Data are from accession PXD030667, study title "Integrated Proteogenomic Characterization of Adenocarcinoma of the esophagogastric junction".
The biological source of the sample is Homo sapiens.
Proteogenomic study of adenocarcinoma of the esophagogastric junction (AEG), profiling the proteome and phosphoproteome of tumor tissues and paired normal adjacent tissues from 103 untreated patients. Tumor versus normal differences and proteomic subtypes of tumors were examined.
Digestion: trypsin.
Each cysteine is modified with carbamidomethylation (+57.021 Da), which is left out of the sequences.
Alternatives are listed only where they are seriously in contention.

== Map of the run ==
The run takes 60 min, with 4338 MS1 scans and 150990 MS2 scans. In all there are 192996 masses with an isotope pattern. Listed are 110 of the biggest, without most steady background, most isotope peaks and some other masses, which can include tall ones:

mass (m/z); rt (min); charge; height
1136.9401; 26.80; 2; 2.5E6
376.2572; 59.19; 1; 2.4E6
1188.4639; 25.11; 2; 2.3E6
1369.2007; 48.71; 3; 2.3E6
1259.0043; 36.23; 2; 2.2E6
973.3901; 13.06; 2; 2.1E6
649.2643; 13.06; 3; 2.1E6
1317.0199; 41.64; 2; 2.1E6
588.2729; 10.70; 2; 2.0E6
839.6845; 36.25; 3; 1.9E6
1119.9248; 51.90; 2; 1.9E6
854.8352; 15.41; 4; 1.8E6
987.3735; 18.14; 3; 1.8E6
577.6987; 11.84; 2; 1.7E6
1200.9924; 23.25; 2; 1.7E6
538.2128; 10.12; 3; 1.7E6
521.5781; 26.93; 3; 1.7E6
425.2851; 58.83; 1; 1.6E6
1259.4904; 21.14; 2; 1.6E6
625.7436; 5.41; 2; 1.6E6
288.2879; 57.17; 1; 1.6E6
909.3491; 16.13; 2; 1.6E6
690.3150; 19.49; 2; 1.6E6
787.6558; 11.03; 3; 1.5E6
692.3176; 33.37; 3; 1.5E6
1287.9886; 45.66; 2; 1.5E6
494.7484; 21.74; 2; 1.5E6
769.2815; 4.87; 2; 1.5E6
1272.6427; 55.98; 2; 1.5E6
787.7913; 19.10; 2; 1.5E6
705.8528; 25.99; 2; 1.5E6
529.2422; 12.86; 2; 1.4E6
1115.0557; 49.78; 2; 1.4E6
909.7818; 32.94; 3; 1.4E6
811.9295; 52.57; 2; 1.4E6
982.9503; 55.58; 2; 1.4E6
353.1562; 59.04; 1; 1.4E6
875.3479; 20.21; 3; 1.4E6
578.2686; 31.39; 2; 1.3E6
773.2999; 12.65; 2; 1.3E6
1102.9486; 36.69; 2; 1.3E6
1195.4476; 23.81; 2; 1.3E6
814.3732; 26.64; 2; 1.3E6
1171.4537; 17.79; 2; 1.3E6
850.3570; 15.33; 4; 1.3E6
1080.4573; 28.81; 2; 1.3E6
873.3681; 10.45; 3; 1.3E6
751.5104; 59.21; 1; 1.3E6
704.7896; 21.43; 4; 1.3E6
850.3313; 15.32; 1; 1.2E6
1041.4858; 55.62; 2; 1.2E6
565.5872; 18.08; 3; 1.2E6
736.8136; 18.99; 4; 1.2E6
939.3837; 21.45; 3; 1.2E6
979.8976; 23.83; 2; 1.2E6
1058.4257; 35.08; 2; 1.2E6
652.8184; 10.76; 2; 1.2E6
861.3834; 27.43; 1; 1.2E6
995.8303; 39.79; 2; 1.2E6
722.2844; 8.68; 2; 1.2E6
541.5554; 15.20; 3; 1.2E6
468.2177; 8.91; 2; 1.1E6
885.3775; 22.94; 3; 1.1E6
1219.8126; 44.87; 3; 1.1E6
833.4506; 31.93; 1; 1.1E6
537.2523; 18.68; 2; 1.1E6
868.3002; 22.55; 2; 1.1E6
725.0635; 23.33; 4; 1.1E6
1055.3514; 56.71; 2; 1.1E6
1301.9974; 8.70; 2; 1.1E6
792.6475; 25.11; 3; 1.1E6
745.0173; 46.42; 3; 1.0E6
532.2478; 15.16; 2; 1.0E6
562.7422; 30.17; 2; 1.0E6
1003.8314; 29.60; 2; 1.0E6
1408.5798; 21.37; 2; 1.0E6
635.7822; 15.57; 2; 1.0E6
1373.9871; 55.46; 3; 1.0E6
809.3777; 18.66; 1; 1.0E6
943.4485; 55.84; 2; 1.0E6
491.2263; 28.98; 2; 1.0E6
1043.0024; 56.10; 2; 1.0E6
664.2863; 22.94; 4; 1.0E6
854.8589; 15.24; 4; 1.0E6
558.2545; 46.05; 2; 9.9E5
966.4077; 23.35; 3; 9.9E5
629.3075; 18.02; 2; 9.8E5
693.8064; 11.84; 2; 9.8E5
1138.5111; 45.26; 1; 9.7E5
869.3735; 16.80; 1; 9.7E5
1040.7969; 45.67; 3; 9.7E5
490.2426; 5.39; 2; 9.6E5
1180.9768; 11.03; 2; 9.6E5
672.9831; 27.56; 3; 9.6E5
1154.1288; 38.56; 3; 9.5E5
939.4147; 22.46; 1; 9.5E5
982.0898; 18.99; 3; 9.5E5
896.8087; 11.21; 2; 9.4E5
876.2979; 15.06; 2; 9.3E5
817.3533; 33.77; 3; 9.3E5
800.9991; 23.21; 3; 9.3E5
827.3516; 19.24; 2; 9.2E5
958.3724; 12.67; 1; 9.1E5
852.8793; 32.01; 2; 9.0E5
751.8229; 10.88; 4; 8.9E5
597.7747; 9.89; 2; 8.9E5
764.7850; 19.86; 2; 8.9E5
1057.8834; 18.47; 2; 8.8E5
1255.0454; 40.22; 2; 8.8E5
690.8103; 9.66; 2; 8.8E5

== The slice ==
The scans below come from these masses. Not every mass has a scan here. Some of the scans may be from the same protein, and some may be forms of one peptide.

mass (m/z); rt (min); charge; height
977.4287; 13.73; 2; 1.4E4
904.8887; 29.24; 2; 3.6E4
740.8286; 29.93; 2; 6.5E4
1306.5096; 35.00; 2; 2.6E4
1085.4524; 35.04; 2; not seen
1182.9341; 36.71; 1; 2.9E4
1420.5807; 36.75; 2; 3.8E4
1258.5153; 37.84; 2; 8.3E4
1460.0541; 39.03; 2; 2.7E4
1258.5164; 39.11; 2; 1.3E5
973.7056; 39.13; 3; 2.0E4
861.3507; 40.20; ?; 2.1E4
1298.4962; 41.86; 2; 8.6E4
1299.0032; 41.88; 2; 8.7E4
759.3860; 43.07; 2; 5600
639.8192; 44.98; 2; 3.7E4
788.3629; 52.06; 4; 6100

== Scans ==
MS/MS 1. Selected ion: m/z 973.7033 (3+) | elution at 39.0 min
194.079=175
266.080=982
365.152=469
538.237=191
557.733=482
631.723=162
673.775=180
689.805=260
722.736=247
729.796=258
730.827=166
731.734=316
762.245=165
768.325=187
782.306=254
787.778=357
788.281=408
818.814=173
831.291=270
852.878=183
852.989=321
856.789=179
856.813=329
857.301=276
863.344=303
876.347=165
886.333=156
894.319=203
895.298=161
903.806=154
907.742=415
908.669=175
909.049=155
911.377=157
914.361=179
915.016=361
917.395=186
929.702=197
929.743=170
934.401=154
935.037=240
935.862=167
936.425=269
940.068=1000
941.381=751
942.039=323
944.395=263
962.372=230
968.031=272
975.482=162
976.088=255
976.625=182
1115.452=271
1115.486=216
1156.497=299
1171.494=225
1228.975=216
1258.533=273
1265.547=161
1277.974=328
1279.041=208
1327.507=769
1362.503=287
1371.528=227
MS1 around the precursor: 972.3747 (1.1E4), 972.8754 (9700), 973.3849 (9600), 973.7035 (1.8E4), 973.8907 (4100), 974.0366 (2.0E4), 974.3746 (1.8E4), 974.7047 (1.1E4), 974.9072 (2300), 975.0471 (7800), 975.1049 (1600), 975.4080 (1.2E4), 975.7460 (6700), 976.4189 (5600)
Interpreted peaks: y2 266.080, y3 365.152, y7 863.344, y10^2+ 557.733, y11 1171.494, y12 1258.533, b4 538.237, b13^2+ 787.778, b14^2+ 831.291, b23^2+ 1277.974, b24^2+ 1327.507, b11-H3PO4^2+ 631.723, b12-NH3^2+ 722.736, b14-H3PO4^2+ 782.306, b16-H2O^2+ 894.319, b23-H3PO4^2+ 1228.975, b25-NH3^2+ 1362.503, prec-NH3^3+ 968.031, b13^2+ isotope 788.281
Ranked matches:
1) S[Phospho]RTLS[Phospho]QS[Phospho]SESGTLSSGPPGHTMEVSC 15%
2) S[Phospho]RTLS[Phospho]QSS[Phospho]ESGTLSSGPPGHTMEVSC 15%
3) S[Phospho]RTLSQS[Phospho]S[Phospho]ESGTLSSGPPGHTMEVSC 15%
4) S[Phospho]RTLSQS[Phospho]SES[Phospho]GTLSSGPPGHTMEVSC 15%
5) something else 40%
From: Protein NDRG2 (NDRG2, Q9UN36), if the peptide is right

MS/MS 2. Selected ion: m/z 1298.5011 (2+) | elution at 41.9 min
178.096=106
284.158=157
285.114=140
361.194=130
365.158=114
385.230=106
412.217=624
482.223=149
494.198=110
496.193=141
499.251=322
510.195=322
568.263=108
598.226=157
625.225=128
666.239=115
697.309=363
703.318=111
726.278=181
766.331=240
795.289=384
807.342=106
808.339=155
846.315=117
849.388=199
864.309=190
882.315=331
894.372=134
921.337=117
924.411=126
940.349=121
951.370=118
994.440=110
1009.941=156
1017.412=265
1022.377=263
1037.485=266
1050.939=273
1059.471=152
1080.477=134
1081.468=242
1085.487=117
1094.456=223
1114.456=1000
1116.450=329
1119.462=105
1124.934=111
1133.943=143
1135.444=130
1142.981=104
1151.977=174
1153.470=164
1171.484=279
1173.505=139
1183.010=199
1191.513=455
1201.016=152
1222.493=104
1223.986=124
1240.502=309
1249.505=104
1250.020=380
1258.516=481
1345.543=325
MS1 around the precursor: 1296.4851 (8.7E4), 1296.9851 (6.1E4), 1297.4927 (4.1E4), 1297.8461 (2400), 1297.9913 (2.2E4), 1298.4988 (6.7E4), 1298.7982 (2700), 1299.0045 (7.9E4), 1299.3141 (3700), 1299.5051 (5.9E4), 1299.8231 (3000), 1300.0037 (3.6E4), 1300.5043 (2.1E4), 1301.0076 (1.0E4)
Interpreted peaks: y4 494.198, y5 625.225, y6 726.278, y9 1017.412, y10 1114.456, y11 1171.484, y12 1258.516, y13 1345.543, b4 510.195, b3-H3PO4 284.158, b4-H3PO4 412.217, b5-H3PO4 499.251, b6-H3PO4 666.239, b7-H3PO4 795.289, b8-H3PO4 882.315, b11-H3PO4 1153.470, b12-H3PO4 1240.502, prec-H3PO4^2+ 1249.505
Ranked matches:
1) TLS[Phospho]QSS[Phospho]ESGTLSSGPPGHTMEVSC 45%
2) T[Phospho]LSQSS[Phospho]ESGTLSSGPPGHTMEVSC 35%
3) TLS[Phospho]QSSES[Phospho]GTLSSGPPGHTMEVSC 5%
4) something else 15%
From: Protein NDRG2 (NDRG2, Q9UN36)

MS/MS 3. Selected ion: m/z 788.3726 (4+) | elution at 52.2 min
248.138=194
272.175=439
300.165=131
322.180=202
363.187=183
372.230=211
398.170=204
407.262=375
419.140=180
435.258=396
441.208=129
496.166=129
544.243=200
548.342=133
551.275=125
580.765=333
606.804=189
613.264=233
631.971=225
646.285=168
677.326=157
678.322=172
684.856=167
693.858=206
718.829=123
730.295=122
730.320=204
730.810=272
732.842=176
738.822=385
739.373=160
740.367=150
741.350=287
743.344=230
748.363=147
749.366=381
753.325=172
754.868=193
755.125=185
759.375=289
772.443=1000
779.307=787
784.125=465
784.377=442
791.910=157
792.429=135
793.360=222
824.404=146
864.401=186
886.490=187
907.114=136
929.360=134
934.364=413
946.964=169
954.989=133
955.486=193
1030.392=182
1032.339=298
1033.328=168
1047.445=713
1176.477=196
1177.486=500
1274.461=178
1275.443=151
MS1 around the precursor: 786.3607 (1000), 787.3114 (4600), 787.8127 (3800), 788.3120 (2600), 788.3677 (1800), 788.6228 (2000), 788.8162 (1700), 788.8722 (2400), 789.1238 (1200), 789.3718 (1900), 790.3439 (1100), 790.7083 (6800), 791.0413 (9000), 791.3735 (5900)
Interpreted peaks: y3 372.230, y6 772.443, y7 886.490, y14^2+ 793.360, y17^2+ 954.989, y13-H3PO4^2+ 693.858, y14-H2O^2+ 784.377, b3-NH3 419.140, b10-NH3^2+ 613.264, a2 248.138, prec-NH3^4+ 784.125, y17^2+ isotope 955.486
Ranked matches:
1) QFCLQNAQHDPLLTGVS[Phospho]SSTNPFRPQK 25%
2) QFCLQNAQHDPLLTGVSS[Phospho]STNPFRPQK 15%
3) QFCLQNAQHDPLLTGVSSS[Phospho]TNPFRPQK 10%
4) QFCLQNAQHDPLLTGVSSST[Phospho]NPFRPQK 5%
5) something else 45%
From: Guanine nucleotide-binding protein G(I)/G(S)/G(O) subunit gamma-5 (GNG5, P63218) (or a close relative), if the peptide is right

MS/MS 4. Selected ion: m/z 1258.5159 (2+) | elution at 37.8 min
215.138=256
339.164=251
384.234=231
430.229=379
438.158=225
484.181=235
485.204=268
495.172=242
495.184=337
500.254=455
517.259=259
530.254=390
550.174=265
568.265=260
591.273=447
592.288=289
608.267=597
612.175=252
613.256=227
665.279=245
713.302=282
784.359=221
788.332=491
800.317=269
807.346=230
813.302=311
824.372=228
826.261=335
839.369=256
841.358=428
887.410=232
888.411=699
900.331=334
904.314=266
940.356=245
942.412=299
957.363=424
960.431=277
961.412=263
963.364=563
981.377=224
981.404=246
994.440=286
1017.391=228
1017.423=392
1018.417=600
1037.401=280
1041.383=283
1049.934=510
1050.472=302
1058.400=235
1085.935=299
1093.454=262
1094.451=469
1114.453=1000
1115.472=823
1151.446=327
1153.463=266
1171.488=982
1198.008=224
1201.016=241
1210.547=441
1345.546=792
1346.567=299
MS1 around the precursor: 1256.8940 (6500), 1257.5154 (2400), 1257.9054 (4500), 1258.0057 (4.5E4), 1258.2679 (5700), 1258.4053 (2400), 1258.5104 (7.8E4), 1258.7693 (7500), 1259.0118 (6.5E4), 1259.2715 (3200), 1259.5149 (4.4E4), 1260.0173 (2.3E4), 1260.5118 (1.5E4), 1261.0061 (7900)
Interpreted peaks: y9 1017.423, y10 1114.453, y22^2+ 1151.446, b2 215.138, b4 430.229, b5 517.259, b7 813.302, b8 900.331, b9 957.363, b10 1058.400, b11 1171.488, b13 1345.546, b10-H3PO4 960.431, b10-NH3 1041.383, b11-H2O 1153.463, int SGPP 339.164
Ranked matches:
1) TLSQSS[Phospho]ESGTLSSGPPGHTMEVSC 65%
2) TLSQSSES[Phospho]GTLSSGPPGHTMEVSC 20%
3) something else 15%
From: Protein NDRG2 (NDRG2, Q9UN36)

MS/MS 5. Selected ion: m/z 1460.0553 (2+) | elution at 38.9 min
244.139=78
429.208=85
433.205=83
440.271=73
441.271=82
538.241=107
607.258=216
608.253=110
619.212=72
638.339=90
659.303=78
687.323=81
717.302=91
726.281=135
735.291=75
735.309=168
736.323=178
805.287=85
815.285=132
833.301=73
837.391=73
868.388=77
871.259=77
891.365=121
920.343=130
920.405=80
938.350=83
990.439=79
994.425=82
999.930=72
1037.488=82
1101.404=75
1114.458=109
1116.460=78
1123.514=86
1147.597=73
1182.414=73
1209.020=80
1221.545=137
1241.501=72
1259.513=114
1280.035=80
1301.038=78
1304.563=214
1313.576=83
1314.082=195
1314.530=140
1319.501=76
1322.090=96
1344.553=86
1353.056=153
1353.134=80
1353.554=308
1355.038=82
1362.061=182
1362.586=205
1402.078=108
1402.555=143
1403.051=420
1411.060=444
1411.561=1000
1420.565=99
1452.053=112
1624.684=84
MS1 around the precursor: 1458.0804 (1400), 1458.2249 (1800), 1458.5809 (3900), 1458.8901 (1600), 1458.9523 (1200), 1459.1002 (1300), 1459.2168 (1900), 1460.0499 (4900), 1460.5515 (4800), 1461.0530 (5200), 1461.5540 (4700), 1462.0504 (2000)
Interpreted peaks: y6 726.281, y10 1114.458, b4 538.241, b6 833.301, b7 920.343, y22-H2O^2+ 1182.414, b5-H3PO4 607.258, b6-H3PO4 735.309, b6-H2O 815.285, prec-H3PO4^2+ 1411.060, prec-H3PO4^2+ isotope 1411.561
Ranked matches:
1) S[Phospho]RTLS[Phospho]QSS[Phospho]ESGTLSSGPPGHTMEVSC 45%
2) something else 55%
From: Protein NDRG2 (NDRG2, Q9UN36), if the peptide is right

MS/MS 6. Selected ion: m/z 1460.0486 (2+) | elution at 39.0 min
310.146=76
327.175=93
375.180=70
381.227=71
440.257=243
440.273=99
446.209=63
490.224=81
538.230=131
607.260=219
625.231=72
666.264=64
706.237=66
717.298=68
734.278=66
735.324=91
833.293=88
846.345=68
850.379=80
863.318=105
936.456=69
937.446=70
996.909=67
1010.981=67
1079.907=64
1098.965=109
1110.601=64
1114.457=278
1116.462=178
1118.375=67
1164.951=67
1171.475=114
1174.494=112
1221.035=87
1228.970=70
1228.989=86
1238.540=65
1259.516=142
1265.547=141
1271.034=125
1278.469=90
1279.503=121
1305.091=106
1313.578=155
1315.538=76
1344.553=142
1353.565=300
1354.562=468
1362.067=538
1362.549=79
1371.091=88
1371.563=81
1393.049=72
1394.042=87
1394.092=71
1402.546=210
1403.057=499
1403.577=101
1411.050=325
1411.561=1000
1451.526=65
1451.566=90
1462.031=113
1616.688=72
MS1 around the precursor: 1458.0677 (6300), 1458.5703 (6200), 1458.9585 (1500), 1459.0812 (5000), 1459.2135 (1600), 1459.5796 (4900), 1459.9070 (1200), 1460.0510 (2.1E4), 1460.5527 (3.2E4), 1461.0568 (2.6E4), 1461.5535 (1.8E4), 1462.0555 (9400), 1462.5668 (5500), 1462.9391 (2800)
Interpreted peaks: y5 625.231, y7 863.318, y10 1114.457, y11 1171.475, y16 1616.688, b4 538.230, b6 833.293, b3-H3PO4 327.175, b4-H3PO4 440.257, b5-H3PO4 607.260, b6-H3PO4 735.324, b9-H3PO4 1118.375, b21-H3PO4^2+ 1098.965, b23-H3PO4^2+ 1228.989, prec-H3PO4^2+ 1411.050, prec-NH3^2+ 1451.526, prec-H3PO4^2+ isotope 1411.561
Ranked matches:
1) S[Phospho]RTLS[Phospho]QSS[Phospho]ESGTLSSGPPGHTMEVSC 35%
2) S[Phospho]RTLS[Phospho]QS[Phospho]SESGTLSSGPPGHTMEVSC 35%
3) S[Phospho]RTLS[Phospho]QSSES[Phospho]GTLSSGPPGHTMEVSC 10%
4) something else 20%
From: Protein NDRG2 (NDRG2, Q9UN36), if the peptide is right

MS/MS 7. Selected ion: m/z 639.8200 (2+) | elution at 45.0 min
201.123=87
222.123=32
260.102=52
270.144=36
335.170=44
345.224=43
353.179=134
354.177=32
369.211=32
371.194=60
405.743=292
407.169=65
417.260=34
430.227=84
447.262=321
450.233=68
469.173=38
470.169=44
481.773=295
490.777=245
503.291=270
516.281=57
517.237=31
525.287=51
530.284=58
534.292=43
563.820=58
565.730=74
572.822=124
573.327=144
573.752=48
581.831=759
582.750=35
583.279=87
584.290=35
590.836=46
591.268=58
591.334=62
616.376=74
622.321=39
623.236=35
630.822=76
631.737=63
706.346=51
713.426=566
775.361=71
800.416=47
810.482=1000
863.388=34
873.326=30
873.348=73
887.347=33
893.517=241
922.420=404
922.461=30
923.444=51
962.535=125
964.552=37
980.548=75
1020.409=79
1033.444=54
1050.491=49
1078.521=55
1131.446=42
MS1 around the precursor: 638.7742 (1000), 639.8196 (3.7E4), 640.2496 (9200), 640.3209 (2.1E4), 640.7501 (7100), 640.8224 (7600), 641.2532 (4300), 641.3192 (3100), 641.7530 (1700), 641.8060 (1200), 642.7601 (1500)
Interpreted peaks: y3 345.224, y5 503.291, y6 616.376, y7 713.426, y8 810.482, y8^2+ 405.743, y10 1078.521, y11^2+ 583.279, b2 201.123, b4 469.173, b8 863.388, y9-H3PO4 893.517, y9-H3PO4^2+ 447.262, y10-H3PO4 980.548, y10-H3PO4^2+ 490.777, y11-H3PO4^2+ 534.292, b3-H2O 270.144, b4-H3PO4 371.194, prec-H3PO4^2+ 590.836, prec-H2O^2+ 630.822, int PLSA 369.211, prec-H3PO4^2+ isotope 591.334
Ranked matches:
1) LSST[Phospho]PPLSALGR 98%
From: Integrator complex subunit 1 (INTS1, Q8N201)

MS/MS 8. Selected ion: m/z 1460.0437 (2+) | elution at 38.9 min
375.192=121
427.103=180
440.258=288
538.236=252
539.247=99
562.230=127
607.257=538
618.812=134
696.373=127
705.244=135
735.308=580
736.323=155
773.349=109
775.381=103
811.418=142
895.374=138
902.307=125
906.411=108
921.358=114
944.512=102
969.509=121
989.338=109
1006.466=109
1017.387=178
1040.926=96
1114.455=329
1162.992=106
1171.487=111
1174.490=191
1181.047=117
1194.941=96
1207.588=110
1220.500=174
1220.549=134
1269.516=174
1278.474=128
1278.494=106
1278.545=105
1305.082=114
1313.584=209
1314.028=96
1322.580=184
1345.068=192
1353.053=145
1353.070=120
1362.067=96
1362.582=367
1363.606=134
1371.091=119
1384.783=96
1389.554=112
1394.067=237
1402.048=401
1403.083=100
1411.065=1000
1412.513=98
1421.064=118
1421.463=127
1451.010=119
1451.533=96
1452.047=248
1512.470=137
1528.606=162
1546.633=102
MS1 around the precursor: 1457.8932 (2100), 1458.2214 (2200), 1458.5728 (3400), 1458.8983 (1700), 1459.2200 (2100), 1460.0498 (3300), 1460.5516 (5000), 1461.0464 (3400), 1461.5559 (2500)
Interpreted peaks: y10 1114.455, y11 1171.487, b4 538.236, b5 705.244, b4-H3PO4 440.258, b5-H3PO4 607.257, b6-H3PO4 735.308, b7-H3PO4 902.307, b8-H3PO4 989.338, b24-H3PO4^2+ 1278.545, prec-H3PO4^2+ 1411.065, prec-NH3^2+ 1451.533, prec-NH3^2+ isotope 1452.047
Ranked matches:
1) S[Phospho]RTLS[Phospho]QS[Phospho]SESGTLSSGPPGHTMEVSC 35%
2) S[Phospho]RTLS[Phospho]QSS[Phospho]ESGTLSSGPPGHTMEVSC 20%
3) S[Phospho]RTLS[Phospho]QSSESGTLSS[Phospho]GPPGHTMEVSC 10%
4) S[Phospho]RTLS[Phospho]QSSESGTLS[Phospho]SGPPGHTMEVSC 10%
5) something else 25%
From: Protein NDRG2 (NDRG2, Q9UN36), if the peptide is right

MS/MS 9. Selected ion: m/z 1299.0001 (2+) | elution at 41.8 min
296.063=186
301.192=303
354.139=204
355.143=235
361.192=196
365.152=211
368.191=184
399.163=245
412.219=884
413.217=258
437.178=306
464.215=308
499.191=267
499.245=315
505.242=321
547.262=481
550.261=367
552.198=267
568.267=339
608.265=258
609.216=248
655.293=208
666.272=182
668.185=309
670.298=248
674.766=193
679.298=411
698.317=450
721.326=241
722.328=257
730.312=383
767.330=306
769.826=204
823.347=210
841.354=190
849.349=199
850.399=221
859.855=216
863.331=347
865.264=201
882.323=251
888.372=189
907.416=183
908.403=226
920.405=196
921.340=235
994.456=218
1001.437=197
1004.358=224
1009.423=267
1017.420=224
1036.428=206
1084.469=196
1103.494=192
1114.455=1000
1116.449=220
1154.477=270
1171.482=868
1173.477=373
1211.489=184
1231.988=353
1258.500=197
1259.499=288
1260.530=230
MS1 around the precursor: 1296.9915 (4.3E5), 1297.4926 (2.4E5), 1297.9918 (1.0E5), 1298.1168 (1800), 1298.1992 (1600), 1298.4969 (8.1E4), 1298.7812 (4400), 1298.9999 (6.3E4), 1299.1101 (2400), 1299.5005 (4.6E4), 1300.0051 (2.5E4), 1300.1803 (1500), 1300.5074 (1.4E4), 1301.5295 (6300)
Interpreted peaks: y3 365.152, y7 863.331, y9 1017.420, y10 1114.455, y11 1171.482, y12 1258.500, b21^2+ 1116.449, b4-H3PO4 412.219, b5-H3PO4 499.245, b8-H3PO4 882.323, a3 354.139, int HTME 499.191, y12 isotope 1259.499
Ranked matches:
1) TLS[Phospho]QSSES[Phospho]GTLSSGPPGHTMEVSC via the M+1 peak 10%
2) TLS[Phospho]QSSESGTLS[Phospho]SGPPGHTMEVSC via the M+1 peak 5%
3) T[Phospho]LSQSSES[Phospho]GTLSSGPPGHTMEVSC via the M+1 peak 5%
4) T[Phospho]LSQSS[Phospho]ESGTLSSGPPGHTMEVSC via the M+1 peak 5%
5) something else 75%
From: Protein NDRG2 (NDRG2, Q9UN36), if the peptide is right

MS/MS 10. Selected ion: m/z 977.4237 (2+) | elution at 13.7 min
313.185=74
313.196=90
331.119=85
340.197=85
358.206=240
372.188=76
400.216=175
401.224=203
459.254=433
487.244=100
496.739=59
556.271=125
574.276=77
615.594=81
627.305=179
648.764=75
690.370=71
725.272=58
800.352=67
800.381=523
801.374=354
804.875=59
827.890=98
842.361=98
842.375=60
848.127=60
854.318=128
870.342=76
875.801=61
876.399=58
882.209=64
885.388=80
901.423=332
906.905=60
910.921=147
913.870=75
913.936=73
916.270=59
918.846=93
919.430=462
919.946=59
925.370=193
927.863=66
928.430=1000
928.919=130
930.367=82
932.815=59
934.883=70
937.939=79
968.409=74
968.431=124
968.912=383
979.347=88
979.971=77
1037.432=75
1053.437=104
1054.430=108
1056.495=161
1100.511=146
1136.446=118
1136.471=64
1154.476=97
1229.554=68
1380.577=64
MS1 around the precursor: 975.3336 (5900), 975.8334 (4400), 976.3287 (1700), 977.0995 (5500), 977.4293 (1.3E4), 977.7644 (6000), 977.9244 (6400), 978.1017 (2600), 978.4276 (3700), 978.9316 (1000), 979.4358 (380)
Interpreted peaks: -
Ranked matches: unknown

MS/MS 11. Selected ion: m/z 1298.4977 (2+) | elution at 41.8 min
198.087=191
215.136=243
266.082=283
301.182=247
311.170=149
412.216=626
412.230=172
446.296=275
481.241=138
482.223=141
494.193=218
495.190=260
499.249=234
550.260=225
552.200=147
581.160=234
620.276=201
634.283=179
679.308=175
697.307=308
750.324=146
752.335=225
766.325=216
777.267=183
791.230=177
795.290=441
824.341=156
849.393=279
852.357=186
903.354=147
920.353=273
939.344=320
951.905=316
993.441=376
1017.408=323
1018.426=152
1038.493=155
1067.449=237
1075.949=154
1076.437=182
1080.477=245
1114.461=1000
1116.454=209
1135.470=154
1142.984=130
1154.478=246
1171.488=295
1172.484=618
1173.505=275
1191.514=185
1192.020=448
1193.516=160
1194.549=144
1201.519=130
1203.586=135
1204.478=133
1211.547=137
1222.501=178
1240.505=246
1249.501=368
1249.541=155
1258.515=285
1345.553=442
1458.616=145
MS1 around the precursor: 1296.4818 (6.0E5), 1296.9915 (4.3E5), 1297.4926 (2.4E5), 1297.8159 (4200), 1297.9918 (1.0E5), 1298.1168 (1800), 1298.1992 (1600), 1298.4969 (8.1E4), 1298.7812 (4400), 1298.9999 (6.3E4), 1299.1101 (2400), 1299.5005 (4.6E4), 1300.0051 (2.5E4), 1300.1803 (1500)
Interpreted peaks: y2 266.082, y4 494.193, y8 920.353, y9 1017.408, y10 1114.461, y11 1171.488, y12 1258.515, y13 1345.553, y14 1458.616, y17^2+ 852.357, b2 215.136, b21^2+ 1116.454, b4-H3PO4 412.216, b5-H3PO4 499.249, b7-H3PO4 795.290, b9-H3PO4 939.344, b12-H3PO4 1240.505, b21-H3PO4^2+ 1067.449, prec-H3PO4^2+ 1249.501
Ranked matches:
1) TLS[Phospho]QSS[Phospho]ESGTLSSGPPGHTMEVSC 45%
2) TLS[Phospho]QSSES[Phospho]GTLSSGPPGHTMEVSC 15%
3) TLSQS[Phospho]S[Phospho]ESGTLSSGPPGHTMEVSC 15%
4) T[Phospho]LSQSS[Phospho]ESGTLSSGPPGHTMEVSC 10%
5) something else 15%
From: Protein NDRG2 (NDRG2, Q9UN36)

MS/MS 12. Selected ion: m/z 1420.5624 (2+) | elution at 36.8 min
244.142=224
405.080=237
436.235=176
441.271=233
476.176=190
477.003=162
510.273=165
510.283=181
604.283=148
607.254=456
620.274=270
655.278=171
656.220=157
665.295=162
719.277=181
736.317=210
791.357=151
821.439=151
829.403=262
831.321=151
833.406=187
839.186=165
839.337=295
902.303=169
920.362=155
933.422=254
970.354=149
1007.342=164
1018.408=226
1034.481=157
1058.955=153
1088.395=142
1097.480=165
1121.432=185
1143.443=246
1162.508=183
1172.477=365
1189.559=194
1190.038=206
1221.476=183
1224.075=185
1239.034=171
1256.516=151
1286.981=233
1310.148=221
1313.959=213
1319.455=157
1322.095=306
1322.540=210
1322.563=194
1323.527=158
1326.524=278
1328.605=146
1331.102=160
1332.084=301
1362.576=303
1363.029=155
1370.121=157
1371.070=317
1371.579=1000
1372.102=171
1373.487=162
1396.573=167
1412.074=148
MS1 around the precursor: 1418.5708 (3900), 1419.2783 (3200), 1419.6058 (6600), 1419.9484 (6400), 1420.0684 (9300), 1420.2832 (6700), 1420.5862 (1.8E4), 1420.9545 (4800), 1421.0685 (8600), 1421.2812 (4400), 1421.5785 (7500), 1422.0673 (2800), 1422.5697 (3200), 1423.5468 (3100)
Interpreted peaks: -
Ranked matches: none found

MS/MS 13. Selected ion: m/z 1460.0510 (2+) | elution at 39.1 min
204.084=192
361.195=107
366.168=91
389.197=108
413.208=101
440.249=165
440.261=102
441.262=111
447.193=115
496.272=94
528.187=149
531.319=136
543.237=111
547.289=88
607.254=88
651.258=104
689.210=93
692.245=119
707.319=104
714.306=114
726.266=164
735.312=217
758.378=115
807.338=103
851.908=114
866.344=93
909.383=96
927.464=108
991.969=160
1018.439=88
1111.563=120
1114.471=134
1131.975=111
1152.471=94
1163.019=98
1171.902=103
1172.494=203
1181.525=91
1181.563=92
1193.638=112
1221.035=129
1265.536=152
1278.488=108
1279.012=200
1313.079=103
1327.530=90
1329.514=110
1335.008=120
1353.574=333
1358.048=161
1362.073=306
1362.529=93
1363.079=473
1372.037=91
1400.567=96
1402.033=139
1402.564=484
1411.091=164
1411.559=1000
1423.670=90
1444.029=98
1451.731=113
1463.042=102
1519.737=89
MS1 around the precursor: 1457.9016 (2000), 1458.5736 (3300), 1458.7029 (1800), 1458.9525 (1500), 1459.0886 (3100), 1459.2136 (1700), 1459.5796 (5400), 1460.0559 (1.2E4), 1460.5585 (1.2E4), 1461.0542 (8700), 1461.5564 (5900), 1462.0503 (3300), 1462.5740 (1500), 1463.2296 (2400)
Interpreted peaks: y6 726.266, y10 1114.471, b24^2+ 1327.530, b4-H3PO4 440.261, b5-H2O 607.254, b6-H2O 735.312, b8-H3PO4 909.383, b25-NH3^2+ 1362.529, prec-H3PO4^2+ 1411.091
Ranked matches:
1) S[Phospho]RTLSQSS[Phospho]ESGTLS[Phospho]SGPPGHTMEVSC 10%
2) S[Phospho]RTLSQSS[Phospho]ESGTLSS[Phospho]GPPGHTMEVSC 10%
3) S[Phospho]RTLSQSS[Phospho]ES[Phospho]GTLSSGPPGHTMEVSC 5%
4) S[Phospho]RTLSQSS[Phospho]ESGT[Phospho]LSSGPPGHTMEVSC 5%
5) something else 70%
From: Protein NDRG2 (NDRG2, Q9UN36), if the peptide is right

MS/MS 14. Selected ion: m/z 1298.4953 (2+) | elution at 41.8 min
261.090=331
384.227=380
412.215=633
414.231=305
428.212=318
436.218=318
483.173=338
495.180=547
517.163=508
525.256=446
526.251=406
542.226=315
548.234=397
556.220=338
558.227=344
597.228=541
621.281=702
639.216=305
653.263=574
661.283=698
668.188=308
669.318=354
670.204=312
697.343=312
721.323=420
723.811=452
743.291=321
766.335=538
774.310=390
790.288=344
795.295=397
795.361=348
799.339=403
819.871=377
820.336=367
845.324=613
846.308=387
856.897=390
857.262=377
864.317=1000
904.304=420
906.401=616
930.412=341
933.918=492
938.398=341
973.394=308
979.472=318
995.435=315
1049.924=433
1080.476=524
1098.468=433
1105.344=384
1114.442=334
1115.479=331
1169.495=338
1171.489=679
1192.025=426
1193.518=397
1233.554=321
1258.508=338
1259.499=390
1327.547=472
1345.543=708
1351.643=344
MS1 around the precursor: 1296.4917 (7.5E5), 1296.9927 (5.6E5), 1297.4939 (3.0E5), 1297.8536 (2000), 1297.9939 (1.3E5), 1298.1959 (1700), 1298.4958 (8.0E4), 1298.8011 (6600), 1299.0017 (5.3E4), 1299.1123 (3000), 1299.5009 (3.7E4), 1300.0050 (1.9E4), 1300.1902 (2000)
Interpreted peaks: y11 1171.489, y12 1258.508, y13 1345.543, b5 597.228, y7-H2O 845.324, b4-H3PO4 412.215, b7-H3PO4 795.295, b13-H3PO4 1327.547
Ranked matches:
1) T[Phospho]LSQSS[Phospho]ESGTLSSGPPGHTMEVSC 20%
2) TLS[Phospho]QSS[Phospho]ESGTLSSGPPGHTMEVSC 15%
3) T[Phospho]LSQS[Phospho]SESGTLSSGPPGHTMEVSC 10%
4) TLSQS[Phospho]S[Phospho]ESGTLSSGPPGHTMEVSC 5%
5) something else 50%
From: Protein NDRG2 (NDRG2, Q9UN36), if the peptide is right

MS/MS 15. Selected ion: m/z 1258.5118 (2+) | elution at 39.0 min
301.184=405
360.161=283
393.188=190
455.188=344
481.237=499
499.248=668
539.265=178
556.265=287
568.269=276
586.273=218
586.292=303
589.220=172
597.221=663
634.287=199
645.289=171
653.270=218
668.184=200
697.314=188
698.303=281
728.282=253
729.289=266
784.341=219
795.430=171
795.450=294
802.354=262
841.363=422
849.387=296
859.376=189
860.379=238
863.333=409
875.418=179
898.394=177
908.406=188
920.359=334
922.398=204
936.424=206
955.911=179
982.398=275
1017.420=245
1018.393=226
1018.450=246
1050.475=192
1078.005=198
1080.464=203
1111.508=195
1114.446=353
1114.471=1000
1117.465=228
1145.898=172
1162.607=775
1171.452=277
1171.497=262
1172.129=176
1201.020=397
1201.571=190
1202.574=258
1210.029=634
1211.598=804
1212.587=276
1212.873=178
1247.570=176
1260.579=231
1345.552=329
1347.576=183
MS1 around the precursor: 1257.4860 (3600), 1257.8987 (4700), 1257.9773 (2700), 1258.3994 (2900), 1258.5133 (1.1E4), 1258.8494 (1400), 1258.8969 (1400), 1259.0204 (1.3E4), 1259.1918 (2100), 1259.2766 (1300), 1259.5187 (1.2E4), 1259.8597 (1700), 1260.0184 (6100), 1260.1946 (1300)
Interpreted peaks: y7 863.333, y8 920.359, y9 1017.420, y10 1114.471, b5 597.221, b11 1171.497, b13 1345.552, b5-H3PO4 499.248, b6-H3PO4 586.292, b8-H3PO4 802.354, b9-H3PO4 859.376, b13-H3PO4 1247.570, b22-NH3^2+ 1117.465, int MEV 360.161, int PGHT 393.188, int PGHTME 653.270
Ranked matches:
1) T[Phospho]LSQSSESGTLSSGPPGHTMEVSC 35%
2) TLS[Phospho]QSSESGTLSSGPPGHTMEVSC 20%
3) TLSQS[Phospho]SESGTLSSGPPGHTMEVSC 20%
4) TLSQSSES[Phospho]GTLSSGPPGHTMEVSC 10%
5) something else 15%
From: Protein NDRG2 (NDRG2, Q9UN36)

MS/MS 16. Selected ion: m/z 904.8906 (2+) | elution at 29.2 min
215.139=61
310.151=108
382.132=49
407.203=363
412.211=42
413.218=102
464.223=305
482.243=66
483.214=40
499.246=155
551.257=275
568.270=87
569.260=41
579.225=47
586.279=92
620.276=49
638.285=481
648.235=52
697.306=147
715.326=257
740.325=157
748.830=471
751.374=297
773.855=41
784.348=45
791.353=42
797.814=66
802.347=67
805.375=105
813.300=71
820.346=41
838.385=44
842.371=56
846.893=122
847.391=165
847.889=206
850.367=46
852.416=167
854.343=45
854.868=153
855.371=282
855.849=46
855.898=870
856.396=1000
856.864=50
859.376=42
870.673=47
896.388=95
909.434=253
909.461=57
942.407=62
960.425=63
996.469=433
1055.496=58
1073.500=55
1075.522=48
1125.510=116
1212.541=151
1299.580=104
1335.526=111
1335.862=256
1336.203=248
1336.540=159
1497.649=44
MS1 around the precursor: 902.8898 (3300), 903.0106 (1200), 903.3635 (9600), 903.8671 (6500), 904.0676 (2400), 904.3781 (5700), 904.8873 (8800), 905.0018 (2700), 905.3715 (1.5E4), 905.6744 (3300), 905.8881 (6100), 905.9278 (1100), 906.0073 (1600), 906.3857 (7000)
Interpreted peaks: y3 310.151, y4 407.203, y5 464.223, y6 551.257, y7 638.285, y8 751.374, y9 852.416, y10 909.434, y11 996.469, y12 1125.510, y13 1212.541, y14 1299.580, y16^2+ 797.814, b2 215.139, b3 382.132, b7 813.300, y7-H2O 620.276, y16-H3PO4^2+ 748.830, y17-H3PO4^2+ 805.375, b4-H3PO4 412.211, b5-H3PO4 499.246, b5-H2O 579.225, b6-H3PO4 586.279, b7-H3PO4 715.326, b8-H3PO4 802.347, b9-H3PO4 859.376, b10-H3PO4 960.425, b11-H3PO4 1073.500, prec-H3PO4^2+ 855.898, prec-NH3^2+ 896.388, prec-H3PO4^2+ isotope 856.396
Ranked matches:
1) TLS[Phospho]QSSESGTLSSGPPGH 98%
From: Protein NDRG2 (NDRG2, Q9UN36)

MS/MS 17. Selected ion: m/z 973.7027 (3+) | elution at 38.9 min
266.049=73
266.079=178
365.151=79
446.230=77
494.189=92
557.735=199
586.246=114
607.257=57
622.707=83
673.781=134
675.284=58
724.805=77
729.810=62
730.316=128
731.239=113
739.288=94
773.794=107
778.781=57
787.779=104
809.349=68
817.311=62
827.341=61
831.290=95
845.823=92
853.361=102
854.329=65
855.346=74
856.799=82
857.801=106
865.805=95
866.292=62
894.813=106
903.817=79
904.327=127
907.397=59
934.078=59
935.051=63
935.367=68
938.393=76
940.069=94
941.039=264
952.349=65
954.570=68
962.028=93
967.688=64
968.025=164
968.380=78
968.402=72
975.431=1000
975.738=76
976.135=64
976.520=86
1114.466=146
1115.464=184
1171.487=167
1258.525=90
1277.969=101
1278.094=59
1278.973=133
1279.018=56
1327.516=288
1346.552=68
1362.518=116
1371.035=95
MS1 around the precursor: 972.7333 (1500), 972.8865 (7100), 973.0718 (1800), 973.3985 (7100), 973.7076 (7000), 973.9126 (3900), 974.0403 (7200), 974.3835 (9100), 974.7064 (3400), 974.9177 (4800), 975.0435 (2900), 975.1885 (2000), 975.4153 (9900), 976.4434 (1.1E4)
Interpreted peaks: y2 266.079, y3 365.151, y4 494.189, y10 1114.466, y10^2+ 557.735, y11 1171.487, y11^2+ 586.246, y12 1258.525, y14^2+ 729.810, b12^2+ 731.239, b13^2+ 787.779, b14^2+ 831.290, b23^2+ 1277.969, b24^2+ 1327.516, b25^2+ 1371.035, b5-H3PO4 607.257, b13-H2O^2+ 778.781, b15-H2O^2+ 865.805, b15-NH3^2+ 866.292, b16-H3PO4^2+ 854.329, b16-NH3^2+ 894.813, b25-NH3^2+ 1362.518, prec-H3PO4^3+ 941.039, prec-H2O^3+ 967.688, prec-NH3^3+ 968.025, y10 isotope 1115.464
Ranked matches:
1) S[Phospho]RTLS[Phospho]QSS[Phospho]ESGTLSSGPPGHTMEVSC 25%
2) S[Phospho]RT[Phospho]LSQS[Phospho]SESGTLSSGPPGHTMEVSC 10%
3) S[Phospho]RT[Phospho]LSQSS[Phospho]ESGTLSSGPPGHTMEVSC 10%
4) SRT[Phospho]LS[Phospho]QSS[Phospho]ESGTLSSGPPGHTMEVSC 5%
5) something else 50%
From: Protein NDRG2 (NDRG2, Q9UN36), if the peptide is right

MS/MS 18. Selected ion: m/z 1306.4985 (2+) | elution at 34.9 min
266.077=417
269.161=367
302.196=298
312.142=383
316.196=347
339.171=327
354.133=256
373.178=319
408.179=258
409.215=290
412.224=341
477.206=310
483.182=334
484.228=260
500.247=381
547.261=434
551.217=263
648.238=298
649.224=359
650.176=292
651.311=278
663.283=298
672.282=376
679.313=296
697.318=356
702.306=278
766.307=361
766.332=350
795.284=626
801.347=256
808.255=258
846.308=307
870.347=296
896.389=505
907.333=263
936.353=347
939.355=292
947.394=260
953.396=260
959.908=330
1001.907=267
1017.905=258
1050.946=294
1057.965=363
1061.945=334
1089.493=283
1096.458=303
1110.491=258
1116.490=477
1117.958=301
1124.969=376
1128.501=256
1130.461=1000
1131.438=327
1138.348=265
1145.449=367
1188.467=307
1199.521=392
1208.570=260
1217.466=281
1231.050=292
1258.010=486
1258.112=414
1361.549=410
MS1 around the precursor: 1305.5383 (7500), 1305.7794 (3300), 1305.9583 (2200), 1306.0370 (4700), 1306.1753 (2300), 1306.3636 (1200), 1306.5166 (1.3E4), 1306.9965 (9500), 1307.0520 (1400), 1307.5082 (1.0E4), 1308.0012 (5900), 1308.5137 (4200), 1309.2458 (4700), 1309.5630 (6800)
Interpreted peaks: y2 266.077, y8 936.353, y10 1130.461, y13 1361.549, b10 1138.348, b23^2+ 1217.466, y13-H2O^2+ 672.282, b4-H3PO4 412.224, b7-H3PO4 795.284, b9-H3PO4 939.355, b22-H3PO4^2+ 1124.969
Ranked matches:
1) T[Phospho]LSQS[Phospho]SESGTLSSGPPGHTM[Oxidation]EVSC 15%
2) TLSQS[Phospho]S[Phospho]ESGTLSSGPPGHTM[Oxidation]EVSC 15%
3) TLS[Phospho]QSS[Phospho]ESGTLSSGPPGHTM[Oxidation]EVSC 15%
4) T[Phospho]LSQSS[Phospho]ESGTLSSGPPGHTM[Oxidation]EVSC 10%
5) something else 45%
From: Protein NDRG2 (NDRG2, Q9UN36), if the peptide is right

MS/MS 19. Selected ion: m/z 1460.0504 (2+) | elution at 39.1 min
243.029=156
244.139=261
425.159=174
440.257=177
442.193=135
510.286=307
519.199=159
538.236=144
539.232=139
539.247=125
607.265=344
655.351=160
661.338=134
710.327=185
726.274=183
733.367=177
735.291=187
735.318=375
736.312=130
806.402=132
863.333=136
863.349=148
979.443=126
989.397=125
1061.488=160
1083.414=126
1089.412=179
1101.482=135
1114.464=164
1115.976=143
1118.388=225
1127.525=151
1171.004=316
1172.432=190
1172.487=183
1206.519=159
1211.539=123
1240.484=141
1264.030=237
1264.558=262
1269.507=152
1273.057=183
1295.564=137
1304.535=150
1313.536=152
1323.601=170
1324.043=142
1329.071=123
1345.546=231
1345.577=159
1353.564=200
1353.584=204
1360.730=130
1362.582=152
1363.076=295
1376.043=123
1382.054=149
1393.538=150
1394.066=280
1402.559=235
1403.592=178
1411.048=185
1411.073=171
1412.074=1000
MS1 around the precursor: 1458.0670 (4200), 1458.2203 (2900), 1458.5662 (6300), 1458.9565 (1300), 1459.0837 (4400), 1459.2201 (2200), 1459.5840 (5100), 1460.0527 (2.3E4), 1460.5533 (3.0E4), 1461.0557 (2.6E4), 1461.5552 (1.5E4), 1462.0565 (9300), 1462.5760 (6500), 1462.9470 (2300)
Interpreted peaks: y6 726.274, y7 863.333, y10 1114.464, y13 1345.546, y12-H2O 1240.484, b5-H3PO4 607.265, b6-H3PO4 735.318, b9-H3PO4 1118.388, prec-H3PO4^2+ 1411.073
Ranked matches:
1) S[Phospho]RT[Phospho]LSQSS[Phospho]ESGTLSSGPPGHTMEVSC 20%
2) S[Phospho]RTLSQSS[Phospho]ES[Phospho]GTLSSGPPGHTMEVSC 20%
3) SRT[Phospho]LS[Phospho]QSS[Phospho]ESGTLSSGPPGHTMEVSC 10%
4) something else 50%
From: Protein NDRG2 (NDRG2, Q9UN36), if the peptide is right

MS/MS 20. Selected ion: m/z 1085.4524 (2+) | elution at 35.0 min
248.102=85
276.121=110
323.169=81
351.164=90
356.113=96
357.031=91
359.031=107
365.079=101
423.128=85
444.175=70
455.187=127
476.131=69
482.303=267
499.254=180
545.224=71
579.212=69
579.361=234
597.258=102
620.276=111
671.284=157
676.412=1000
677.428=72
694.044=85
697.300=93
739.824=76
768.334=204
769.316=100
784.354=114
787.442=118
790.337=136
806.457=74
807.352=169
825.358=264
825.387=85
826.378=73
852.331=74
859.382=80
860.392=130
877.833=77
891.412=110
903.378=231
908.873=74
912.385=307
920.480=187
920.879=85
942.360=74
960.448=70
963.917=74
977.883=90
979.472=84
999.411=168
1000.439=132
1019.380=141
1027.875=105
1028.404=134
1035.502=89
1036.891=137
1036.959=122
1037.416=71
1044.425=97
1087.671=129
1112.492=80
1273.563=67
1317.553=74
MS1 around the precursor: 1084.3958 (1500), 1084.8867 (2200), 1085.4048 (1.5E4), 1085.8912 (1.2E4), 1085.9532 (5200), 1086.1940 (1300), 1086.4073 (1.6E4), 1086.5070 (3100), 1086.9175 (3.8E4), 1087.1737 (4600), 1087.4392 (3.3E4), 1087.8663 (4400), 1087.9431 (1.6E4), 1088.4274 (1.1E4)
Interpreted peaks: y6 671.284, y7 768.334, y8 825.358, y9 912.385, y10 999.411, y11 1112.492, y8-H2O 807.352, b5-H3PO4 499.254, b5-H2O 579.212, b9-H3PO4 859.382
Ranked matches:
1) TLSQS[Phospho]SESGTLSSGPPGHTME 25%
2) TLS[Phospho]QSSESGTLSSGPPGHTME 25%
3) T[Phospho]LSQSSESGTLSSGPPGHTME 20%
4) TLSQSSES[Phospho]GTLSSGPPGHTME 10%
5) something else 20%
From: Protein NDRG2 (NDRG2, Q9UN36)

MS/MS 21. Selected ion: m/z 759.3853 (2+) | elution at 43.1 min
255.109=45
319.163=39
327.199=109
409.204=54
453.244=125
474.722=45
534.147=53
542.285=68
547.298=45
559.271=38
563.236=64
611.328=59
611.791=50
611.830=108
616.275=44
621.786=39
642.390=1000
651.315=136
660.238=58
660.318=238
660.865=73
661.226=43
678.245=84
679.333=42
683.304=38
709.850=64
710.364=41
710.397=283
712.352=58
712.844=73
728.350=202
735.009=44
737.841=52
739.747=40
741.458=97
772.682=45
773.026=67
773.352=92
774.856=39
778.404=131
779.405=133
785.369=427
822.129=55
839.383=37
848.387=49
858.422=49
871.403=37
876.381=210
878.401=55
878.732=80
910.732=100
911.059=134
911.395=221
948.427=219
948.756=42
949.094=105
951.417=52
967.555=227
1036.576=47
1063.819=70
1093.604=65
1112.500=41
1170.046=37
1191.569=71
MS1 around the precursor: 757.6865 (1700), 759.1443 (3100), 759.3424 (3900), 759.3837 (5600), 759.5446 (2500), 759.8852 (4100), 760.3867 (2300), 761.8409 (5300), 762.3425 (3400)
Interpreted peaks: y6 642.390, y7 741.458, y9 967.555, y11 1191.569, y12^2+ 660.318, y13^2+ 709.850, b3 327.199, b8 876.381, y10-H3PO4 1036.576, y11-H3PO4 1093.604, y11-H3PO4^2+ 547.298, y12-H3PO4^2+ 611.328, y12-H2O^2+ 651.315, y13-H3PO4^2+ 660.865, b5-H3PO4 453.244, b7-H3PO4 679.333, b8-H3PO4 778.404, a8 848.387, prec-H3PO4^2+ 710.397, b8-H3PO4 isotope 779.405
Ranked matches:
1) VVQGS[Phospho]PEVPGITVR 99%
From: Integrator complex subunit 1 (INTS1, Q8N201)

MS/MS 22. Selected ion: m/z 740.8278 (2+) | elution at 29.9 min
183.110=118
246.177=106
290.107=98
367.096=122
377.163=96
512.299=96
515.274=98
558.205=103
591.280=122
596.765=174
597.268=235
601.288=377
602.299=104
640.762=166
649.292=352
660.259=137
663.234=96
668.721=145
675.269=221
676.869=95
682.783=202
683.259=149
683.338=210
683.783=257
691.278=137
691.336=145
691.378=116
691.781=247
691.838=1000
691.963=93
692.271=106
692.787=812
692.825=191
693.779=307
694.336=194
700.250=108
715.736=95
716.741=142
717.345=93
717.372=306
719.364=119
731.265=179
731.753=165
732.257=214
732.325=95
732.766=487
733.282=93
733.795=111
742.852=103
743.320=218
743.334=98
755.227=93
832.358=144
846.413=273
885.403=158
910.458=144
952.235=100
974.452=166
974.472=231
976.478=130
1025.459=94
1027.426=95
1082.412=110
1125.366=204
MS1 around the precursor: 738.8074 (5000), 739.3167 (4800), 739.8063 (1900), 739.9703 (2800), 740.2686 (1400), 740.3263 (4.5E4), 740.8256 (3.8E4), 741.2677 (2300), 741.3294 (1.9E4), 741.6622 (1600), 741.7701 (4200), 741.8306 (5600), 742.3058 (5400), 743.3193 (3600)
Interpreted peaks: y6 717.372, y7 846.413, y8 974.472, y4-NH3 515.274, y11-H2O^2+ 675.269, b2-H3PO4 183.110, prec-H3PO4^2+ 691.838, prec-NH3^2+ 732.325
Ranked matches:
1) LS[Phospho]PEQEGQLM[Oxidation]PR 90%
From: Integrator complex subunit 1 (INTS1, Q8N201)

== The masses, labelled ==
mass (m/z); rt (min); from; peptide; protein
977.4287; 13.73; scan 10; no label; -
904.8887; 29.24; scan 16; TLS[Phospho]QSSESGTLSSGPPGH; NDRG2
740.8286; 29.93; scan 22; LS[Phospho]PEQEGQLM[Oxidation]PR; INTS1
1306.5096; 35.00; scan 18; T[Phospho]LSQS[Phospho]SESGTLSSGPPGHTM[Oxidation]EVSC (only a guess); NDRG2, if the peptide is right
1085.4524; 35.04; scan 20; TLSQS[Phospho]SESGTLSSGPPGHTME (site uncertain); NDRG2
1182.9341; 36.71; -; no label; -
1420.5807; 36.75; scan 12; no label; -
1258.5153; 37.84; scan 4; TLSQSS[Phospho]ESGTLSSGPPGHTMEVSC (site uncertain); NDRG2
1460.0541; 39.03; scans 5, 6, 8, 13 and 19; S[Phospho]RTLS[Phospho]QSS[Phospho]ESGTLSSGPPGHTMEVSC (only a guess); NDRG2, if the peptide is right
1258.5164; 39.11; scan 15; T[Phospho]LSQSSESGTLSSGPPGHTMEVSC (site uncertain); NDRG2
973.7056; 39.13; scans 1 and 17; S[Phospho]RTLS[Phospho]QSS[Phospho]ESGTLSSGPPGHTMEVSC (only a guess); NDRG2, if the peptide is right
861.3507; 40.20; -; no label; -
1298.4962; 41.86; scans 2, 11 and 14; TLS[Phospho]QSS[Phospho]ESGTLSSGPPGHTMEVSC (site uncertain); NDRG2
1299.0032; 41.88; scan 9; TLS[Phospho]QSSES[Phospho]GTLSSGPPGHTMEVSC via the M+1 peak (only a guess); NDRG2, if the peptide is right
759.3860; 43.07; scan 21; VVQGS[Phospho]PEVPGITVR; INTS1
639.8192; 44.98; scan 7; LSST[Phospho]PPLSALGR; INTS1
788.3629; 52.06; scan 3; QFCLQNAQHDPLLTGVS[Phospho]SSTNPFRPQK (only a guess); GNG5 (or a close relative), if the peptide is right

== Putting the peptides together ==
- Scans 2, 4, 11, 15, 16 and 20: 3 peptides of Protein NDRG2 (NDRG2, Q9UN36). These scans cover residues 348-371 of its 371 residues. Scans 1, 5, 6, 8, 9, 13, 14, 17, 18 and 19 may belong here too.
- Scans 7, 21 and 22: 3 peptides of Integrator complex subunit 1 (INTS1, Q8N201). These scans cover residues 80-91, 306-317 and 1391-1404 of its 2190 residues.